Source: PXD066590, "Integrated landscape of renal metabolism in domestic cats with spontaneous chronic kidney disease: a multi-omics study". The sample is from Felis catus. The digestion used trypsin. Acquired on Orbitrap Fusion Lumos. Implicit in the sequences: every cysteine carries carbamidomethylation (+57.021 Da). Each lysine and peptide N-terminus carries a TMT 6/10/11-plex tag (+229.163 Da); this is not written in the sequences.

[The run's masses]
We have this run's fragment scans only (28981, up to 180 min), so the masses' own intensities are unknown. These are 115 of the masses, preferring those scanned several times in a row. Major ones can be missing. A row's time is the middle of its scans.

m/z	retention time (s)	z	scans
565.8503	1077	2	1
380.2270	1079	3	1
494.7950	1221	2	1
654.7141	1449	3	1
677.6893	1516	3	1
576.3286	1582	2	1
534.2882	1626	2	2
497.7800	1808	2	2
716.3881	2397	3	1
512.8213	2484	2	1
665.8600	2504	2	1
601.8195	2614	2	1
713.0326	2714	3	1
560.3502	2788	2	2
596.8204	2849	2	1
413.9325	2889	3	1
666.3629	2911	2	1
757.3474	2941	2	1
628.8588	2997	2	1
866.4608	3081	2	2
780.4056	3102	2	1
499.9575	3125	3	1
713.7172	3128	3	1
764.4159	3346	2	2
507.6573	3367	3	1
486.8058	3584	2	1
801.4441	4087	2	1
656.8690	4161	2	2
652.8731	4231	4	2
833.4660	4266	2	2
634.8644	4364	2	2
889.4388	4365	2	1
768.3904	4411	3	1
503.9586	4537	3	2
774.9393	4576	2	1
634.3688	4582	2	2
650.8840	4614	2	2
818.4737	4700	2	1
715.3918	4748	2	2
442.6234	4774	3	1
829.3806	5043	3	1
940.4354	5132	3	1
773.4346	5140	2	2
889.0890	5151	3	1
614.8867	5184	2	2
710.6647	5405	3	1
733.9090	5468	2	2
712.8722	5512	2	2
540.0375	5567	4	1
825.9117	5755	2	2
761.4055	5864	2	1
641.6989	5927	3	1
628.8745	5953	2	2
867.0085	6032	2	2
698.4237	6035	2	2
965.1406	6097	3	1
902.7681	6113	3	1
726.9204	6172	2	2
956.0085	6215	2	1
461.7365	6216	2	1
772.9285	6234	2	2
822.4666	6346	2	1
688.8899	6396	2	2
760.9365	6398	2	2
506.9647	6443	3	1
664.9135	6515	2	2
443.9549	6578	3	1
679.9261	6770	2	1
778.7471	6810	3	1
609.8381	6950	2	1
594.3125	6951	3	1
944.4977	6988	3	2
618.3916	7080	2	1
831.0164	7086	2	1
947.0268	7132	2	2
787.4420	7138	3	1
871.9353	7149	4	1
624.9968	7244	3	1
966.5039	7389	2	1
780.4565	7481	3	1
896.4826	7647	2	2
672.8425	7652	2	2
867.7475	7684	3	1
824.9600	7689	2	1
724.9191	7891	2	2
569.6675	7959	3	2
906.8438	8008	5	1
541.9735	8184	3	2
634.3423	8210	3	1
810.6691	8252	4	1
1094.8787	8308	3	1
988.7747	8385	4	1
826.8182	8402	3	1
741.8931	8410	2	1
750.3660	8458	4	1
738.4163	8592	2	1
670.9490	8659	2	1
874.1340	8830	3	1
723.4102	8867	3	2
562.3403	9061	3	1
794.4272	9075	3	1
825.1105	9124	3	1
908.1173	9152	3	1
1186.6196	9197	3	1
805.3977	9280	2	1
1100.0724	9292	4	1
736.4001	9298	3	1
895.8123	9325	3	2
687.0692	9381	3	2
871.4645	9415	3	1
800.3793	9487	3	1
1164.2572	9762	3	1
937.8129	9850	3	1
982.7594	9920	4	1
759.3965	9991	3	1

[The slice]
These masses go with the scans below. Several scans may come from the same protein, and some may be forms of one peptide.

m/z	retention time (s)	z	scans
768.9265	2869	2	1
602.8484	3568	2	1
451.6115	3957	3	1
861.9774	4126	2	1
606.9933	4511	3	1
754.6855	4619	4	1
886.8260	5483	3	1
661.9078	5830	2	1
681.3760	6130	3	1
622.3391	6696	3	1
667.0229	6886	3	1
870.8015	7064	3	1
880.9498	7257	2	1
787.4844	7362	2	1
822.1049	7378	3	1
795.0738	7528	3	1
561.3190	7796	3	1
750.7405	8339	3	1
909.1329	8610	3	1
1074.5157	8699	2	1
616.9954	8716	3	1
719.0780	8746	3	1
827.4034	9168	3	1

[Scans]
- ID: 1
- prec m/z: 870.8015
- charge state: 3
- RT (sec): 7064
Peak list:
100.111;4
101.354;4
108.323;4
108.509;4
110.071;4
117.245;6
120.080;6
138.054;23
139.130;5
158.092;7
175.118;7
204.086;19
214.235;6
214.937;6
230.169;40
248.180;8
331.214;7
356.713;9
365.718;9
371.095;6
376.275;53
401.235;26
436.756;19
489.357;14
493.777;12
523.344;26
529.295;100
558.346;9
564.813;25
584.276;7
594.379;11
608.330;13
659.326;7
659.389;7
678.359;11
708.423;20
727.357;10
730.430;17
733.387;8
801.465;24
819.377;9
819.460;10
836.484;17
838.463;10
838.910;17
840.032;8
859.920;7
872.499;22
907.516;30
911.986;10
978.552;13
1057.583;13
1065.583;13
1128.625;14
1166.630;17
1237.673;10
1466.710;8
Peak annotations: 120.080 is imm. F, 230.169 is whole tag, 331.214 is b1, 376.275 is y1, 523.344 is y2, 558.346 is b3, 594.379 is y3, 659.389 is b4, 708.423 is y4, 730.430 is b5, 733.387 is y13-NH3++, 801.465 is b6, 819.460 is y5-NH3, 836.484 is y5, 872.499 is b7, 907.516 is y6, 978.552 is y7, 1057.583 is b9, 1065.583 is y8, 1128.625 is b10, 1166.630 is y9, 1237.673 is y10
Candidate sequences:
1. TVQTAAANAASSAATSAAQNAFK | 0.99

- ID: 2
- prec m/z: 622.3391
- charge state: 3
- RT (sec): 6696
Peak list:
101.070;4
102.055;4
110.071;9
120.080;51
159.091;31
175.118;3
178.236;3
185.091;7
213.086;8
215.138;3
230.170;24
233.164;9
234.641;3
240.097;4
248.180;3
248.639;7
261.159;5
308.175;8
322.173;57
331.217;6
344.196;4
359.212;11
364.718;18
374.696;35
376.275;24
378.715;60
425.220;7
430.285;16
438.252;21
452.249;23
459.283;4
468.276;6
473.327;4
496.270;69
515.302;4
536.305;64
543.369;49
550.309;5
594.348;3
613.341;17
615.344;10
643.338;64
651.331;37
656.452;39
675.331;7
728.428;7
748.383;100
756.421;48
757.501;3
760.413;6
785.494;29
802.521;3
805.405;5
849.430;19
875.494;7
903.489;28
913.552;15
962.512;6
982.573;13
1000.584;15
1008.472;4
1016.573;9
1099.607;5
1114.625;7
Peak annotations: 102.055 is imm. E, 110.071 is imm. H, 120.080 is imm. F, 185.091 is int(PD-CO), 213.086 is int(PD), 215.138 is int(LT), 230.170 is whole tag, 233.164 is int(FL-CO), 248.639 is b2++, 261.159 is int(FL), 322.173 is b3++, 331.217 is a1, 359.212 is b1, 374.696 is y4++, 376.275 is y1, 378.715 is b4++, 425.220 is y5++, 452.249 is b5++, 468.276 is a2, 496.270 is b2, 536.305 is y2, 550.309 is b7-H2O++, 615.344 is a3, 643.338 is b3, 651.331 is y3, 728.428 is a4, 748.383 is y4, 756.421 is b4, 849.430 is y5, 875.494 is a5, 903.489 is b5, 962.512 is y6, 1016.573 is b6, 1099.607 is b7-H2O
Candidate sequences:
1. EHFLFLTPDCK | 0.99

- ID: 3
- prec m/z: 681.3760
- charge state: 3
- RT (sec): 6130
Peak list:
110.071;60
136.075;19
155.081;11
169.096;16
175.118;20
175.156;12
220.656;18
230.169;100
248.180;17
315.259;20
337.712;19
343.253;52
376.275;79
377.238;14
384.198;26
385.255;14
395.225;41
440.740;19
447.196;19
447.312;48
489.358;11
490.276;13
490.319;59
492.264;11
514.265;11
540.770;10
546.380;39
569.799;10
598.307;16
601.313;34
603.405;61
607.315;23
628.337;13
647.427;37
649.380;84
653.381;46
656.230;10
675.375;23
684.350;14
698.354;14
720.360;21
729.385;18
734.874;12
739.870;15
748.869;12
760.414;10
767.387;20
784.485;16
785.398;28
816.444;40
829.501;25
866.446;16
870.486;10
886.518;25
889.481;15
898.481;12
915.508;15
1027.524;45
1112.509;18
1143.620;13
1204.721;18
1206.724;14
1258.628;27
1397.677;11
Peak annotations: 110.071 is imm. H, 155.081 is int(GP), 230.169 is whole tag, 315.259 is a1, 343.253 is b1, 376.275 is y1, 447.312 is y2, 490.319 is b2, 546.380 is y3, 569.799 is y8-H2O++, 598.307 is y9-H2O++, 603.405 is b3, 607.315 is y9++, 647.427 is y4, 656.230 is int(PEGPCD), 675.375 is precursor-H2O+++, 698.354 is b10++, 720.360 is y11++, 739.870 is b11-H2O++, 748.869 is b11++, 784.485 is y5, 829.501 is b5, 886.518 is b6, 1258.628 is b9
Candidate sequences:
1. LFLPEGPCDHTVAK | 0.99
Further peaks fit a co-eluting peptide: EQNPSIEVVYYNK, 3+, precursor 681.04. Ions: 601.313 is b3, 653.381 is y3, 785.398 is b5, 816.444 is y4, 898.481 is b6, 915.508 is y5, 1027.524 is b7, 1143.620 is y7

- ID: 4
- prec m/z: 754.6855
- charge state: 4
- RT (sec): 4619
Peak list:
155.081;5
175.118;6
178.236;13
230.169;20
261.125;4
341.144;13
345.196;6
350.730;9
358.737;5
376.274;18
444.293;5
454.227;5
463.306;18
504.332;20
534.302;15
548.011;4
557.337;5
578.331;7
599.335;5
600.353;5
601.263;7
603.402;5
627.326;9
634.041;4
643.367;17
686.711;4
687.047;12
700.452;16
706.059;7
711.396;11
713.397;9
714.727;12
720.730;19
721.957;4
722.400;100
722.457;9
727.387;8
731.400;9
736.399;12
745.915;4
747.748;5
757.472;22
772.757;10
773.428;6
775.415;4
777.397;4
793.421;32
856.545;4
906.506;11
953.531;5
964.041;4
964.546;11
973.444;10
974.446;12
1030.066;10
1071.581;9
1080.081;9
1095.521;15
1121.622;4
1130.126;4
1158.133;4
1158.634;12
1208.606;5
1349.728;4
Peak annotations: 230.169 is whole tag, 350.730 is y4++, 358.737 is b2++, 376.274 is y1, 504.332 is y2, 557.337 is b9+++, 600.353 is b10+++, 603.402 is y3, 643.367 is b11+++, 687.047 is b12+++, 700.452 is y4, 713.397 is int(KPEE), 720.730 is b13+++, 722.457 is b7++, 757.472 is y5, 772.757 is b15+++, 856.545 is y6, 964.546 is b11++, 1030.066 is b12++, 1071.581 is b13-H2O++, 1130.126 is b14++, 1158.634 is b15++
Candidate sequences:
1. KEAGELKPEEEMTVGPVQK | 0.99

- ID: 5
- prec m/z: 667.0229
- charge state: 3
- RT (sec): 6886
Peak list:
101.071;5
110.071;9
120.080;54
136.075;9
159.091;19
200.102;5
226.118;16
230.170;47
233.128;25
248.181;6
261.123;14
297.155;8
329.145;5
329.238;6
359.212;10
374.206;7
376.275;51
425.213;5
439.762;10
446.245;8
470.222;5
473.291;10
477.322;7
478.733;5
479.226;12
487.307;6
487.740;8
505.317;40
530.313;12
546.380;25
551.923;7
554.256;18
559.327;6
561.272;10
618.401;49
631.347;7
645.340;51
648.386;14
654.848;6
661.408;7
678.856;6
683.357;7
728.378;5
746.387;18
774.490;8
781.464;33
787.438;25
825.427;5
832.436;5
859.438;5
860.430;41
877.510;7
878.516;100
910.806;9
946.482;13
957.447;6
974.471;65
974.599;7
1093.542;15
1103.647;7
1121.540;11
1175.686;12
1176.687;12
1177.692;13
Peak annotations: 120.080 is imm. F, 136.075 is imm. Y, 230.170 is whole tag, 233.128 is int(PY-CO), 261.123 is int(PY), 329.238 is b1, 374.206 is int(PYL), 376.275 is y1, 439.762 is y5++, 473.291 is b3, 487.307 is y2-H2O, 505.317 is y2, 530.313 is b4, 618.401 is y3, 645.340 is b5, 728.378 is b6-H2O, 746.387 is b6, 781.464 is y4, 832.436 is a7, 860.430 is b7, 878.516 is y5, 946.482 is a8, 957.447 is b8-NH3, 974.471 is b8, 1093.542 is a9, 1121.540 is b9
Candidate sequences:
1. VGSGDTNNFPYLEK | 0.99

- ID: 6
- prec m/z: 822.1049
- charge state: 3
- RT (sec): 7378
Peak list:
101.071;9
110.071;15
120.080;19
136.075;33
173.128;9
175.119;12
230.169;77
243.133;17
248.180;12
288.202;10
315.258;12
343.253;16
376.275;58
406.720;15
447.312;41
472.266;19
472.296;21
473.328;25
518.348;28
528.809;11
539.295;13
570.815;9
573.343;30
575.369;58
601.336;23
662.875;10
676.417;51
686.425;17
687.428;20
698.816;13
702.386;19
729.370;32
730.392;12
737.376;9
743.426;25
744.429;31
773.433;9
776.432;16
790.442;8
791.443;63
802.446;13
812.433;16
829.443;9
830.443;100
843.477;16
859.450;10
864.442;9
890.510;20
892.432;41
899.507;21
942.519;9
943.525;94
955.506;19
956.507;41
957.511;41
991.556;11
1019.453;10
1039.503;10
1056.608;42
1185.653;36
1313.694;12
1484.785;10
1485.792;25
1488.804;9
Peak annotations: 101.071 is imm. Q, 230.169 is whole tag, 243.133 is int(LE), 376.275 is y1, 447.312 is y2, 472.296 is b2, 518.348 is y3, 573.343 is a3, 575.369 is y4, 601.336 is b3, 676.417 is y5, 702.386 is b4, 773.433 is y6-H2O, 791.443 is y6, 802.446 is a5, 812.433 is b5-H2O, 830.443 is b5, 890.510 is y7, 943.525 is b6, 991.556 is y8, 1056.608 is b7, 1185.653 is b8
Candidate sequences:
1. ELETQLLEQCTVDTGAAK | 0.95

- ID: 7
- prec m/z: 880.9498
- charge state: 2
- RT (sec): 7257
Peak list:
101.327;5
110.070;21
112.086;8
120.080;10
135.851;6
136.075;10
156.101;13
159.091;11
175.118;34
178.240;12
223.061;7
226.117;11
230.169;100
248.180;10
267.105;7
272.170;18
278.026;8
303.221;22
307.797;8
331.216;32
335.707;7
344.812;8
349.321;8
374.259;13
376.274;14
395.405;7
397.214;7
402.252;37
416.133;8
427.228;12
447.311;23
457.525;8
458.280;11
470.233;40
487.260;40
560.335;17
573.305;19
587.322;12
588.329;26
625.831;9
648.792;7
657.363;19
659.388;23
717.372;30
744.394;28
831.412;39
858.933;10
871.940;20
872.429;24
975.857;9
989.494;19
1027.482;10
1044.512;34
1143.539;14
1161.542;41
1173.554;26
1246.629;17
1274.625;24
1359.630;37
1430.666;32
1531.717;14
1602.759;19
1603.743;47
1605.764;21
Peak annotations: 112.086 is imm. R-NH3, 159.091 is imm. W, 175.118 is y1, 226.117 is int(PGA), 230.169 is whole tag, 303.221 is a1, 331.216 is b1, 374.259 is a2, 402.252 is b2, 470.233 is y5-NH3, 487.260 is y5, 560.335 is a3, 588.329 is b3, 657.363 is y7, 717.372 is b4, 744.394 is y8, 831.412 is b5, 871.940 is precursor-H2O++, 872.429 is precursor-NH3++, 1027.482 is y10-NH3, 1044.512 is y10, 1143.539 is b8-H2O, 1161.542 is b8, 1173.554 is y11, 1246.629 is a9, 1274.625 is b9, 1359.630 is y12, 1430.666 is y13
Candidate sequences:
1. TAWENWSGLPGASR | 0.99

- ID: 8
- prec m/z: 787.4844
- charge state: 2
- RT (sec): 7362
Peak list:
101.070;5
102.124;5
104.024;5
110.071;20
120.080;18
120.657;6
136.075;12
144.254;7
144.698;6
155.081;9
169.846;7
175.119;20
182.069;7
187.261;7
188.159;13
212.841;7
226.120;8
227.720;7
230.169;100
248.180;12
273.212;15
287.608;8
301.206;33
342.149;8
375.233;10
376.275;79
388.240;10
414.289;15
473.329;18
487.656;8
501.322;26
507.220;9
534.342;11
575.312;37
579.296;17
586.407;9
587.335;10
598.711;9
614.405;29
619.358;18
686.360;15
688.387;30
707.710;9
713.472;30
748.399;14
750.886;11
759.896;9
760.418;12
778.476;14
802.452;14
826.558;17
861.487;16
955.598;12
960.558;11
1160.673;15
Peak annotations: 101.070 is imm. Q, 230.169 is whole tag, 273.212 is a1, 301.206 is b1, 376.275 is y1, 414.289 is b2, 473.329 is a3, 501.322 is b3, 586.407 is a4, 614.405 is b4, 619.358 is y3, 713.472 is b5, 748.399 is y4, 778.476 is precursor-H2O++, 826.558 is b6, 861.487 is y5, 955.598 is b7, 960.558 is y6, 1160.673 is y8
Candidate sequences:
1. ALSLVLEQDK | 0.99

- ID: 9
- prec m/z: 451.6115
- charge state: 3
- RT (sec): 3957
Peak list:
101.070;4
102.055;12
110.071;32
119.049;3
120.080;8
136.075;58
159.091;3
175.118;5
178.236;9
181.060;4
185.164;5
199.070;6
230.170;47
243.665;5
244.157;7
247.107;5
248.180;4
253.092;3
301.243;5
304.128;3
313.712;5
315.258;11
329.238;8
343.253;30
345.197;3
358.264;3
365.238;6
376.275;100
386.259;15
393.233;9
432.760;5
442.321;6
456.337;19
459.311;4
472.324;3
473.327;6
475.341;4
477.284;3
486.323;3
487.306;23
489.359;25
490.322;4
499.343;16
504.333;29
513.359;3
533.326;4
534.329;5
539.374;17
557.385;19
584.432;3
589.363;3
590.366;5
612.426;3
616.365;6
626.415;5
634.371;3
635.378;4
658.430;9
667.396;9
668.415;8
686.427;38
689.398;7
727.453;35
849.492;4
Peak annotations: 101.070 is imm. Q, 102.055 is imm. E, 136.075 is imm. Y, 230.170 is whole tag, 244.157 is y2-NH3++, 315.258 is a1, 343.253 is b1, 358.264 is y1-H2O, 376.275 is y1, 456.337 is b2, 486.323 is y2-H2O, 487.306 is y2-NH3, 504.333 is y2, 539.374 is b3-H2O, 557.385 is b3, 658.430 is a4, 667.396 is y3, 668.415 is b4-H2O, 686.427 is b4, 849.492 is b5
Candidate sequences:
1. IITEYQK | 0.95
Further peaks fit a co-eluting peptide: VIGIDHIK, 3+, precursor 451.63. Ions: 442.321 is b2, 489.359 is y2, 499.343 is b3, 612.426 is b4, 626.415 is y3, 727.453 is b5

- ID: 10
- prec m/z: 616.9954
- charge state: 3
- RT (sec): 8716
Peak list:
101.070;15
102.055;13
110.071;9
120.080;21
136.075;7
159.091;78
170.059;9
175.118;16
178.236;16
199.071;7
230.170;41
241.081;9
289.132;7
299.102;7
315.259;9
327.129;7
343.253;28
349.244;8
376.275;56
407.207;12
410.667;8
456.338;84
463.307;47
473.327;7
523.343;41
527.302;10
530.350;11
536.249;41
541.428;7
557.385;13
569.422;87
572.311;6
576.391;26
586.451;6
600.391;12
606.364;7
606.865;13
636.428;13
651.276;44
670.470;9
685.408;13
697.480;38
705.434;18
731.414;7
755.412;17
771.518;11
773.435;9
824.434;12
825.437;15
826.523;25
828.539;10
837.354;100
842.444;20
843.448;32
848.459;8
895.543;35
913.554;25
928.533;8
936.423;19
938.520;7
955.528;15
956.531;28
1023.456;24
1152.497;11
Peak annotations: 101.070 is imm. Q, 102.055 is imm. E, 159.091 is imm. W, 175.118 is y1, 230.170 is whole tag, 289.132 is y2-NH3, 315.259 is a1, 343.253 is b1, 407.207 is y3, 410.667 is y6-NH3++, 456.338 is b2, 536.249 is y4, 541.428 is a3, 569.422 is b3, 651.276 is y5, 697.480 is b4, 826.523 is b5, 837.354 is y6, 895.543 is b6-H2O, 913.554 is b6, 936.423 is y7, 1023.456 is y8, 1152.497 is y9
Candidate sequences:
1. LLIQESVWDETMR | 0.99
Further peaks fit a co-eluting peptide: IITLTGPTNAIFK, 3+, precursor 616.38. Ions: 376.275 is y1, 523.343 is y2, 557.385 is b3, 636.428 is y3, 670.470 is b4, 771.518 is b5, 828.539 is b6

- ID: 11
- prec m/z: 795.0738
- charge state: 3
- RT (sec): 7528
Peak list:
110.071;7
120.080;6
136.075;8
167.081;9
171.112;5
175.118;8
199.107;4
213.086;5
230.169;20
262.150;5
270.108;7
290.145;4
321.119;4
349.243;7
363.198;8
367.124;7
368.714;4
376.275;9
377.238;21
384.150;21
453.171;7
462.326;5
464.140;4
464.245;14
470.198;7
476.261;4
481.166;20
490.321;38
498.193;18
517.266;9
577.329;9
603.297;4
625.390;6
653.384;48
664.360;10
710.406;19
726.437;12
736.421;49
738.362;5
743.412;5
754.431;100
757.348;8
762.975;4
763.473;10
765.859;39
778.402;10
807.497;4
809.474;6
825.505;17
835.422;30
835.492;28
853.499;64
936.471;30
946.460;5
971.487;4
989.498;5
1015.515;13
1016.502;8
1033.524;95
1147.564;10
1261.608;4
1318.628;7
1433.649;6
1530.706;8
Peak annotations: 120.080 is imm. F, 136.075 is imm. Y, 171.112 is int(PT-CO), 175.118 is y1, 199.107 is int(PT), 213.086 is int(PN[Deamidated]), 230.169 is whole tag, 262.150 is y2, 270.108 is int(PN[Deamidated]G), 349.243 is a1, 363.198 is y3, 377.238 is b1, 384.150 is int(PN[Deamidated]GN), 462.326 is a2, 464.245 is y4, 490.321 is b2, 498.193 is int(PN[Deamidated]GNN), 517.266 is y10++, 577.329 is y5, 625.390 is a3, 653.384 is b3, 664.360 is y6, 726.437 is a4, 736.421 is b4-H2O, 754.431 is b4, 757.348 is y15-NH3++, 765.859 is y15++, 778.402 is y7, 825.505 is a5, 835.422 is y8, 835.492 is b5-H2O, 853.499 is b5, 936.471 is y9, 1015.515 is y10-H2O, 1016.502 is y10-NH3, 1033.524 is y10, 1147.564 is y11, 1261.608 is y12, 1318.628 is y13, 1433.649 is y14, 1530.706 is y15
Candidate sequences:
1. FLYTVPN[Deamidated]GNNPTGNSLTTSR | 0.98

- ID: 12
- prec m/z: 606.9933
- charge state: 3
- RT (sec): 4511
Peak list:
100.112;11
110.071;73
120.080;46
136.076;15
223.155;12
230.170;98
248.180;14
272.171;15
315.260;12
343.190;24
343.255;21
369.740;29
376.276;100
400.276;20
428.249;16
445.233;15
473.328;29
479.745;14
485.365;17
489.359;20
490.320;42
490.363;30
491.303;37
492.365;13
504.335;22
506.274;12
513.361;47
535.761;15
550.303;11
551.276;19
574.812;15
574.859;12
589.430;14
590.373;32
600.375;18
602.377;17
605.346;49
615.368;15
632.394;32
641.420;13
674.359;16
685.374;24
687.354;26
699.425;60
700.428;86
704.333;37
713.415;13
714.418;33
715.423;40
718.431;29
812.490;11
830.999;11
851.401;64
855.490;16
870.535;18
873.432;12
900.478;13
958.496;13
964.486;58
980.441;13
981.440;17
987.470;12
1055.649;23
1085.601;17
Peak annotations: 110.071 is imm. H, 120.080 is imm. F, 230.170 is whole tag, 376.276 is y1, 428.249 is y5++, 490.320 is y2, 551.276 is b7++, 605.346 is y3, 704.333 is b4, 718.431 is y4, 851.401 is b5, 855.490 is y5, 964.486 is b6
Candidate sequences:
1. SEEEFIHIN[Deamidated]NK | 0.55
2. SEEEFIHINN[Deamidated]K | 0.45

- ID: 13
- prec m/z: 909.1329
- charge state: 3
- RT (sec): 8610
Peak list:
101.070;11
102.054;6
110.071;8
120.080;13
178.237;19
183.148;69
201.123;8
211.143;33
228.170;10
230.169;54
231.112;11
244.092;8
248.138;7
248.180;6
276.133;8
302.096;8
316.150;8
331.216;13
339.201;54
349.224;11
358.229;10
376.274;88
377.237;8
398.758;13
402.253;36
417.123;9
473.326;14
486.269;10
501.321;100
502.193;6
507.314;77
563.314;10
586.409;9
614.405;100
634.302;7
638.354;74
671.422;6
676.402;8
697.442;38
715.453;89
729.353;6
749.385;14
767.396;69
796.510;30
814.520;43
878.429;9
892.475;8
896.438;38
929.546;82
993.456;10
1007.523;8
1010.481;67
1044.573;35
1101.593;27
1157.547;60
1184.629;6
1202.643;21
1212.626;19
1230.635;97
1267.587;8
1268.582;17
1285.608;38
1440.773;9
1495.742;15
Peak annotations: 101.070 is imm. Q, 102.054 is imm. E, 120.080 is imm. F, 183.148 is int(PI-CO), 201.123 is int(TV), 211.143 is int(PI), 230.169 is whole tag, 244.092 is int(NE), 248.138 is int(QF-CO), 276.133 is int(QF), 302.096 is int(N[Deamidated]GE), 316.150 is int(TVD), 331.216 is b1, 339.201 is int(PIQ), 376.274 is y1, 402.253 is b2, 417.123 is int(DN[Deamidated]GE), 473.326 is a3, 486.269 is int(PIQF), 501.321 is b3, 507.314 is y2, 586.409 is a4, 614.405 is b4, 634.302 is y8-H2O++, 638.354 is y3, 697.442 is b5-H2O, 715.453 is b5, 729.353 is int(PIQFNE), 749.385 is y4-H2O, 767.396 is y4, 796.510 is b6-H2O, 814.520 is b6, 878.429 is y5-H2O, 896.438 is y5, 929.546 is b7, 993.456 is y6-NH3, 1010.481 is y6, 1044.573 is b8, 1101.593 is b9, 1157.547 is y7, 1202.643 is a10, 1212.626 is b10-H2O, 1230.635 is b10, 1267.587 is y8-H2O, 1268.582 is y8-NH3, 1285.608 is y8, 1440.773 is b12, 1495.742 is y10
Candidate sequences:
1. TAVITVDN[Deamidated]GEPIQFNEEMMK | 0.99

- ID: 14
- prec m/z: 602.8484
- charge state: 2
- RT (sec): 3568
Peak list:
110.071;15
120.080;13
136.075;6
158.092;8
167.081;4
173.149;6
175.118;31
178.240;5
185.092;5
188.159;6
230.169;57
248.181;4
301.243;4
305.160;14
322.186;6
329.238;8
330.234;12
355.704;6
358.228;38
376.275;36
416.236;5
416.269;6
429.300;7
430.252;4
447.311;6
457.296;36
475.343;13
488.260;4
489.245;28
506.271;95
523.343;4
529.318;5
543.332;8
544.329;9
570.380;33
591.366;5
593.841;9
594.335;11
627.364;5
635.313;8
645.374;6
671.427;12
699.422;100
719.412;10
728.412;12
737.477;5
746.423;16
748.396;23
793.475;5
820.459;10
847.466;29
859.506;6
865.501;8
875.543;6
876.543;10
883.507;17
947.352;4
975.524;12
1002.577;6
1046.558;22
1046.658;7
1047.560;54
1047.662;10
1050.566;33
Peak annotations: 120.080 is imm. F, 158.092 is y1-NH3, 167.081 is int(PS-H2O), 175.118 is y1, 185.092 is int(PS), 230.169 is whole tag, 305.160 is y2-NH3, 322.186 is y2, 330.234 is a1, 358.228 is b1, 429.300 is a2, 457.296 is b2, 488.260 is y4-H2O, 489.245 is y4-NH3, 506.271 is y4, 570.380 is b3, 593.841 is precursor-H2O++, 594.335 is precursor-NH3++, 635.313 is y5, 671.427 is a4, 699.422 is b4, 748.396 is y6, 847.466 is y7, 865.501 is b6-H2O, 883.507 is b6
Candidate sequences:
1. QVLEPSFR | 0.99

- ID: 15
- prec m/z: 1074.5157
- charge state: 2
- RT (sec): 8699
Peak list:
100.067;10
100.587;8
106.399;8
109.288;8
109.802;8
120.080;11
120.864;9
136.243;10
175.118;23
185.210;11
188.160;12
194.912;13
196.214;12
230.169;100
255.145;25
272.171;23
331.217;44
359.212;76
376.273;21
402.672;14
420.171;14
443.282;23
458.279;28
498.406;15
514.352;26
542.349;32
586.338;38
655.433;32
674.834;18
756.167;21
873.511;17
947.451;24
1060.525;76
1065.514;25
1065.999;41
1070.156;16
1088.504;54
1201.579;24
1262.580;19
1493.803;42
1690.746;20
Peak annotations: 120.080 is imm. F, 175.118 is y1, 230.169 is whole tag, 255.145 is y2-NH3, 272.171 is y2, 331.217 is a1, 359.212 is b1, 458.279 is b2, 586.338 is b3, 947.451 is y7, 1060.525 is y8, 1065.514 is precursor-H2O++, 1065.999 is precursor-NH3++, 1088.504 is b8, 1201.579 is b9, 1262.580 is y10, 1690.746 is y14
Candidate sequences:
1. EVQGNESDLFMSYFPR | 0.99

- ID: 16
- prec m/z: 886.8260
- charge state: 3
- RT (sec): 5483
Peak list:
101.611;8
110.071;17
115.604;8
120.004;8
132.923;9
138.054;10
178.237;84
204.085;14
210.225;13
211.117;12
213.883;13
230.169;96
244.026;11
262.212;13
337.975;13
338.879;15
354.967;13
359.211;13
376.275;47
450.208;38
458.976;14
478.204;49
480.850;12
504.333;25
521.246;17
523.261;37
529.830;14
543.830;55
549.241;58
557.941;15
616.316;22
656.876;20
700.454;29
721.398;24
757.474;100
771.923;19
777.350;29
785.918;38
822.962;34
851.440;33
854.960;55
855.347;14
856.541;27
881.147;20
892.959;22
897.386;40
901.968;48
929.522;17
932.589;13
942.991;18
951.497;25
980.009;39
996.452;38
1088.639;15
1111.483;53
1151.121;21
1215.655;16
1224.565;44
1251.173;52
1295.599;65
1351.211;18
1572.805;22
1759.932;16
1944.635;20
Relative to scan 4, this peptide measures about 357.26 Da lighter. Shared peaks include that scan's y1, y2, y4, y5 and y6. Moved by the same mass, divided by the ion's charge: that scan's b7++ to 543.830 (b6++ here), b11++ to 785.918 (b10++ here), b12++ to 851.440 (b11++ here), b14++ to 951.497 (b13++ here), b15++ to 980.009 (b14++ here).
Peak annotations: 230.169 is whole tag, 359.211 is b1, 376.275 is y1, 504.333 is y2, 543.830 is b6++, 616.316 is b4, 656.876 is b8++, 700.454 is y4, 721.398 is b9++, 757.474 is y5, 785.918 is b10++, 851.440 is b11++, 856.541 is y6, 881.147 is precursor-NH3+++, 892.959 is b12-H2O++, 901.968 is b12++, 942.991 is b13-NH3++, 951.497 is b13++, 980.009 is b14++, 1088.639 is y8, 1572.805 is y12
Candidate sequences:
1. EAGELKPEEEMTVGPVQK | 0.99

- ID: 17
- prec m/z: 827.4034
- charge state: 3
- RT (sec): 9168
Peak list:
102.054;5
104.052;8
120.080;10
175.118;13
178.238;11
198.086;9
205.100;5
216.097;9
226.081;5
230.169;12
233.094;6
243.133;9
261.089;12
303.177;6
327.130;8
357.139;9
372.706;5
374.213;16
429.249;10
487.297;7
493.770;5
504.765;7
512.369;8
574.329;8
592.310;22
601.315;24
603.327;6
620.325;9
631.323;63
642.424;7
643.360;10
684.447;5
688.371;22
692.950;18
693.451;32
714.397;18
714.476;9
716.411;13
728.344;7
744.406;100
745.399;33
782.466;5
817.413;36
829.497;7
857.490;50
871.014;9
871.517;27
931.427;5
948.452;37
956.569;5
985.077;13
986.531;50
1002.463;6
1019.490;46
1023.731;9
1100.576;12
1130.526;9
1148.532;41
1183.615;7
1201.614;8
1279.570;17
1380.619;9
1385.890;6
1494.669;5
Peak annotations: 102.054 is imm. E, 104.052 is imm. M, 175.118 is y1, 198.086 is int(NT-H2O), 205.100 is int(TM-CO), 216.097 is int(NT), 230.169 is whole tag, 233.094 is int(TM), 243.133 is int(EL), 261.089 is int(ME), 303.177 is y2, 374.213 is y3, 487.297 is y4, 574.329 is y5, 603.327 is a5, 631.323 is b5, 688.371 is y6, 716.411 is a6, 744.406 is b6, 817.413 is y7, 829.497 is a7, 857.490 is b7, 931.427 is y8-NH3, 948.452 is y8, 986.531 is b8, 1002.463 is y9-NH3, 1019.490 is y9, 1100.576 is b9, 1130.526 is y10-H2O, 1148.532 is y10, 1183.615 is b10-H2O, 1201.614 is b10, 1279.570 is y11, 1380.619 is y12, 1494.669 is y13
Candidate sequences:
1. AGSGELLENTMEAMENSLAQR | 0.99

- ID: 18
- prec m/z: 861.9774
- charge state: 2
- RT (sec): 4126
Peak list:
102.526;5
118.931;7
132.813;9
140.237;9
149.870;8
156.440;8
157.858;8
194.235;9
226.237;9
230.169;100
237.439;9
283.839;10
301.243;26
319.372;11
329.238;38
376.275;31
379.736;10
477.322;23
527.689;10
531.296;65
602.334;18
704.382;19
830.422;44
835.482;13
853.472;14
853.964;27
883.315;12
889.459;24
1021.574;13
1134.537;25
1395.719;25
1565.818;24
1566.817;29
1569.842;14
Peak annotations: 230.169 is whole tag, 301.243 is a1, 329.238 is b1, 376.275 is y1, 477.322 is y2, 531.296 is b3, 602.334 is b4, 835.482 is y5
Candidate sequences:
1. VSDATGQMNLTK | 0.99

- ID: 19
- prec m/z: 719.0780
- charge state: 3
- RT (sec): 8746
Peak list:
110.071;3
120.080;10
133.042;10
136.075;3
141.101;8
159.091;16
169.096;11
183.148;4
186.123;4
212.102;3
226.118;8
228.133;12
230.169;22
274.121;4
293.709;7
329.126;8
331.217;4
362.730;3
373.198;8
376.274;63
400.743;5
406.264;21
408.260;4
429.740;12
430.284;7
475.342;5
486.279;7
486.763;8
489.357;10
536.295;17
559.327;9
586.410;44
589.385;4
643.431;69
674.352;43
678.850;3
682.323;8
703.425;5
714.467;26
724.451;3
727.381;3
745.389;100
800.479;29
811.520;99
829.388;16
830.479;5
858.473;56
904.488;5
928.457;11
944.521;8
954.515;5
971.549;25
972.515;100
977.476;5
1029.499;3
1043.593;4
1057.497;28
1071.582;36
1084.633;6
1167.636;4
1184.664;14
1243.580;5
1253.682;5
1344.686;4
Peak annotations: 133.042 is imm. C(cam), 141.101 is int(PA-CO), 169.096 is int(PA), 226.118 is int(PAG), 228.133 is int(LN), 230.169 is whole tag, 274.121 is int(LC), 293.709 is y3++, 329.126 is int(CPA), 331.217 is b1, 376.274 is y1, 406.264 is y6++, 430.284 is b2, 486.279 is y7++, 489.357 is y2, 559.327 is b3, 586.410 is y3, 643.431 is y4, 674.352 is b4, 714.467 is y5, 727.381 is b5-H2O, 745.389 is b5, 811.520 is y6, 830.479 is a6, 858.473 is b6, 904.488 is y15-NH3++, 944.521 is a7, 971.549 is y7, 972.515 is b7, 1043.593 is a8, 1071.582 is b8, 1084.633 is y8, 1167.636 is b9-NH3, 1184.664 is b9, 1344.686 is b10
Candidate sequences:
1. TVEDALNVLCPAGPIK | 0.99

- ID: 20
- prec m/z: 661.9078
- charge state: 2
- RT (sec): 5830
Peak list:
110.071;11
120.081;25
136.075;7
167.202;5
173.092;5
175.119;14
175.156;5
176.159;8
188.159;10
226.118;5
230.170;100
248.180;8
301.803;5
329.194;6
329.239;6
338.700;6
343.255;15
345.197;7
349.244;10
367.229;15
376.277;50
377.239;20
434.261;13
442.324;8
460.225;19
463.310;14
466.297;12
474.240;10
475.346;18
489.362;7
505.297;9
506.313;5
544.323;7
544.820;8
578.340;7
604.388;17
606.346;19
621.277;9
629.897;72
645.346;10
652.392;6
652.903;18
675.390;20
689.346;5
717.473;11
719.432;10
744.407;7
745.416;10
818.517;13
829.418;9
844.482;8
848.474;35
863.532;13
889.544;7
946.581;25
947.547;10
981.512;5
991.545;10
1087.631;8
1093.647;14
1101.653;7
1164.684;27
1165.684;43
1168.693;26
Peak annotations: 120.081 is imm. F, 230.170 is whole tag, 349.244 is a1, 376.277 is y1, 377.239 is b1, 434.261 is b2, 475.346 is y2, 505.297 is b3, 604.388 is y3, 606.346 is b4, 652.903 is precursor-H2O++, 717.473 is y4, 719.432 is b5, 818.517 is y5, 848.474 is b6, 946.581 is y7, 947.547 is b7
Candidate sequences:
1. FGATLEVK | 0.99

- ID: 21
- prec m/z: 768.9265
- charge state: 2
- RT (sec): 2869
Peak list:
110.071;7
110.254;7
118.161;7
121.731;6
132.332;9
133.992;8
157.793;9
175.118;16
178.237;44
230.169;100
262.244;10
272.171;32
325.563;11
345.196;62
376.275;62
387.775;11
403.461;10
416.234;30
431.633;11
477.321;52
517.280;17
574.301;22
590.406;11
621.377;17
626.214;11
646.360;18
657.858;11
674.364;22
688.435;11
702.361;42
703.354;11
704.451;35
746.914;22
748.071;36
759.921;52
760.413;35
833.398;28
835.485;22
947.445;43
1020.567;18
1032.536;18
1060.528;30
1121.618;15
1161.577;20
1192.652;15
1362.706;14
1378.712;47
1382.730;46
Compared with scan 18, the neutral mass is about 186.10 Da lighter. Shared peaks include that scan's y1, y2 and y5. Moved by the same mass: scan 18's b3 to 345.196 (b1 here), b4 to 416.234 (b2 here).
Peak annotations: 230.169 is whole tag, 345.196 is b1, 376.275 is y1, 416.234 is b2, 477.321 is y2, 517.280 is b3, 574.301 is b4, 590.406 is y3, 674.364 is a5, 702.361 is b5, 704.451 is y4, 759.921 is precursor-H2O++, 760.413 is precursor-NH3++, 833.398 is b6, 835.485 is y5, 947.445 is b7, 1020.567 is y7, 1032.536 is a8, 1060.528 is b8, 1121.618 is y8, 1161.577 is b9, 1192.652 is y9
Candidate sequences:
1. DATGQMNLTK | 0.99

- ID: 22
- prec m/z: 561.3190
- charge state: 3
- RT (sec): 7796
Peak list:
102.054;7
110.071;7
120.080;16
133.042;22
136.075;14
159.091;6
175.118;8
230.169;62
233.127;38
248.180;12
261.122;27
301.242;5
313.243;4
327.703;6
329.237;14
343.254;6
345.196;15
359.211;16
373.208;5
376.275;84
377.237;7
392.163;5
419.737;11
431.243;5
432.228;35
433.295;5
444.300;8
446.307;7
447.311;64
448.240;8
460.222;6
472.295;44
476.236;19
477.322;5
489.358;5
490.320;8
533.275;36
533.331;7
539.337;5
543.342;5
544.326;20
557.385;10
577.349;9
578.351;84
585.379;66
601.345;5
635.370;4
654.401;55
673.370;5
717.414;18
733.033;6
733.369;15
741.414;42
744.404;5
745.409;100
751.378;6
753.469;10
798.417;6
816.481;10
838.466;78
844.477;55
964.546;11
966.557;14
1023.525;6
Peak annotations: 102.054 is imm. E, 133.042 is imm. C(cam), 136.075 is imm. Y, 230.169 is whole tag, 233.127 is int(PY-CO), 261.122 is int(PY), 359.211 is b1, 376.275 is y1, 392.163 is int(PYM), 419.737 is y5++, 444.300 is a2, 447.311 is y2, 472.295 is b2, 557.385 is a3, 578.351 is y3, 585.379 is b3, 717.414 is a4, 741.414 is y4, 745.409 is b4, 816.481 is a5, 838.466 is y5, 844.477 is b5
Candidate sequences:
1. ELICVPYMAK | 0.70
2. EIICVPYMAK | 0.30

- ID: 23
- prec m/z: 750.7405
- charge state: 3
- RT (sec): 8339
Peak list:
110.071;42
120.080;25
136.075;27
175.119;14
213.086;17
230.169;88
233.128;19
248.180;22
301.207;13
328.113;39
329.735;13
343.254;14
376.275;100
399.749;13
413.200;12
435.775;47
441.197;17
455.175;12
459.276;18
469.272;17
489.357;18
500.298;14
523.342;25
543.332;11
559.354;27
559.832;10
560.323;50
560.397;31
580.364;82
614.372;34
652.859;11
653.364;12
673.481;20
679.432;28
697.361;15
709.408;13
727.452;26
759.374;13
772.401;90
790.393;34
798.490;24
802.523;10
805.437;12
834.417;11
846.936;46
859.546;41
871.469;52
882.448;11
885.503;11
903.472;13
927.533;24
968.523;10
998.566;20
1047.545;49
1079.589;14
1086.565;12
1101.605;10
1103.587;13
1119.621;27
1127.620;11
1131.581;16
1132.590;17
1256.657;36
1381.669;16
Peak annotations: 120.080 is imm. F, 136.075 is imm. Y, 230.169 is whole tag, 301.207 is b1, 328.113 is int(PDD), 376.275 is y1, 413.200 is int(TPDV), 441.197 is int(PDDL), 459.276 is b3, 523.342 is y2, 560.323 is b4, 580.364 is y3, 679.432 is y4, 772.401 is b6, 871.469 is b7, 968.523 is b8, 1101.605 is y8-H2O, 1103.587 is a9, 1119.621 is y8, 1131.581 is b9, 1132.590 is b9 isotope
Candidate sequences:
1. ASATPDVPYPDDLVGFK | 0.99
Further peaks fit a co-eluting peptide: LEAAIAEAEEHGELALK, 3+, precursor 751.42. Ions: 489.357 is y2, 543.332 is b3, 560.397 is y3, 614.372 is b4, 673.481 is y4, 727.452 is b5, 798.490 is b6, 802.523 is y5, 859.546 is y6, 927.533 is b7, 998.566 is b8, 1256.657 is b10

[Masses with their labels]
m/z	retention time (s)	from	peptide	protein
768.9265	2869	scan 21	DATGQMNLTK	CAPG
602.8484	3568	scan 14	QVLEPSFR	Elongation factor 1-gamma (A0ABI8ARM0)
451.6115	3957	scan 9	IITEYQK	NANS
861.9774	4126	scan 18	VSDATGQMNLTK	CAPG
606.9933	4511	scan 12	SEEEFIHIN[Deamidated]NK (site uncertain)	KARS1
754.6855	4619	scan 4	KEAGELKPEEEMTVGPVQK	COPB1
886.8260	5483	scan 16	EAGELKPEEEMTVGPVQK	COPB1
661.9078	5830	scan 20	FGATLEVK	SEC23B
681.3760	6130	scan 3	LFLPEGPCDHTVAK	SKIV2L
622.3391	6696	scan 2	EHFLFLTPDCK	KNG1
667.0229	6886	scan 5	VGSGDTNNFPYLEK	NANS
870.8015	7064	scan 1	TVQTAAANAASSAATSAAQNAFK	SCAMP1
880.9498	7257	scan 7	TAWENWSGLPGASR	ALDH16A1
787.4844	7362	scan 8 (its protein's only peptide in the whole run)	ALSLVLEQDK	HBS1L (rests on one peptide)
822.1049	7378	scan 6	ELETQLLEQCTVDTGAAK	ACTR10
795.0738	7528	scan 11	FLYTVPN[Deamidated]GNNPTGNSLTTSR	AADAT
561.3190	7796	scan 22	ELICVPYMAK (I or L uncertain)	ANK3
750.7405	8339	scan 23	ASATPDVPYPDDLVGFK	SKIV2L
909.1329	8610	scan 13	TAVITVDN[Deamidated]GEPIQFNEEMMK	AADAT
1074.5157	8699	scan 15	EVQGNESDLFMSYFPR	CAPG
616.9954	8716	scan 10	LLIQESVWDETMR	ALDH16A1
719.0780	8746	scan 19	TVEDALNVLCPAGPIK	GLB1
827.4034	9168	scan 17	AGSGELLENTMEAMENSLAQR	TRIB1

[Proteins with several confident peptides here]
- Scans 3 and 23: 2 peptides of Ski2 like RNA helicase (SKIV2L, A0ABI7YWR9). These scans cover residues 889-919 of its 1251 residues.
- Scans 4 and 16: 2 peptides of Coatomer subunit beta (COPB1, A0ABI7YM31). These scans cover residues 495-513 of its 953 residues.
- Scans 5 and 9: 2 peptides of AFP-like domain-containing protein (NANS, A0ABI7WSV0). These scans cover residues 132-145 and 199-205 of its 359 residues.
- Scans 7 and 10: 2 peptides of Aldehyde dehydrogenase family 16 member A1 (ALDH16A1, A0ABI7Z9S8). These scans cover residues 88-101 and 309-321 of its 802 residues.
- Scans 11 and 13: 2 peptides of Aminotransferase class I/classII large domain-containing protein (AADAT, A0ABI7WUM6). These scans cover residues 50-69 and 193-212 of its 425 residues.
- Scans 15, 18 and 21: 3 peptides of Gelsolin-like domain-containing protein (CAPG, A0ABI7W0S4). These scans cover residues 126-141 and 284-295 of its 378 residues.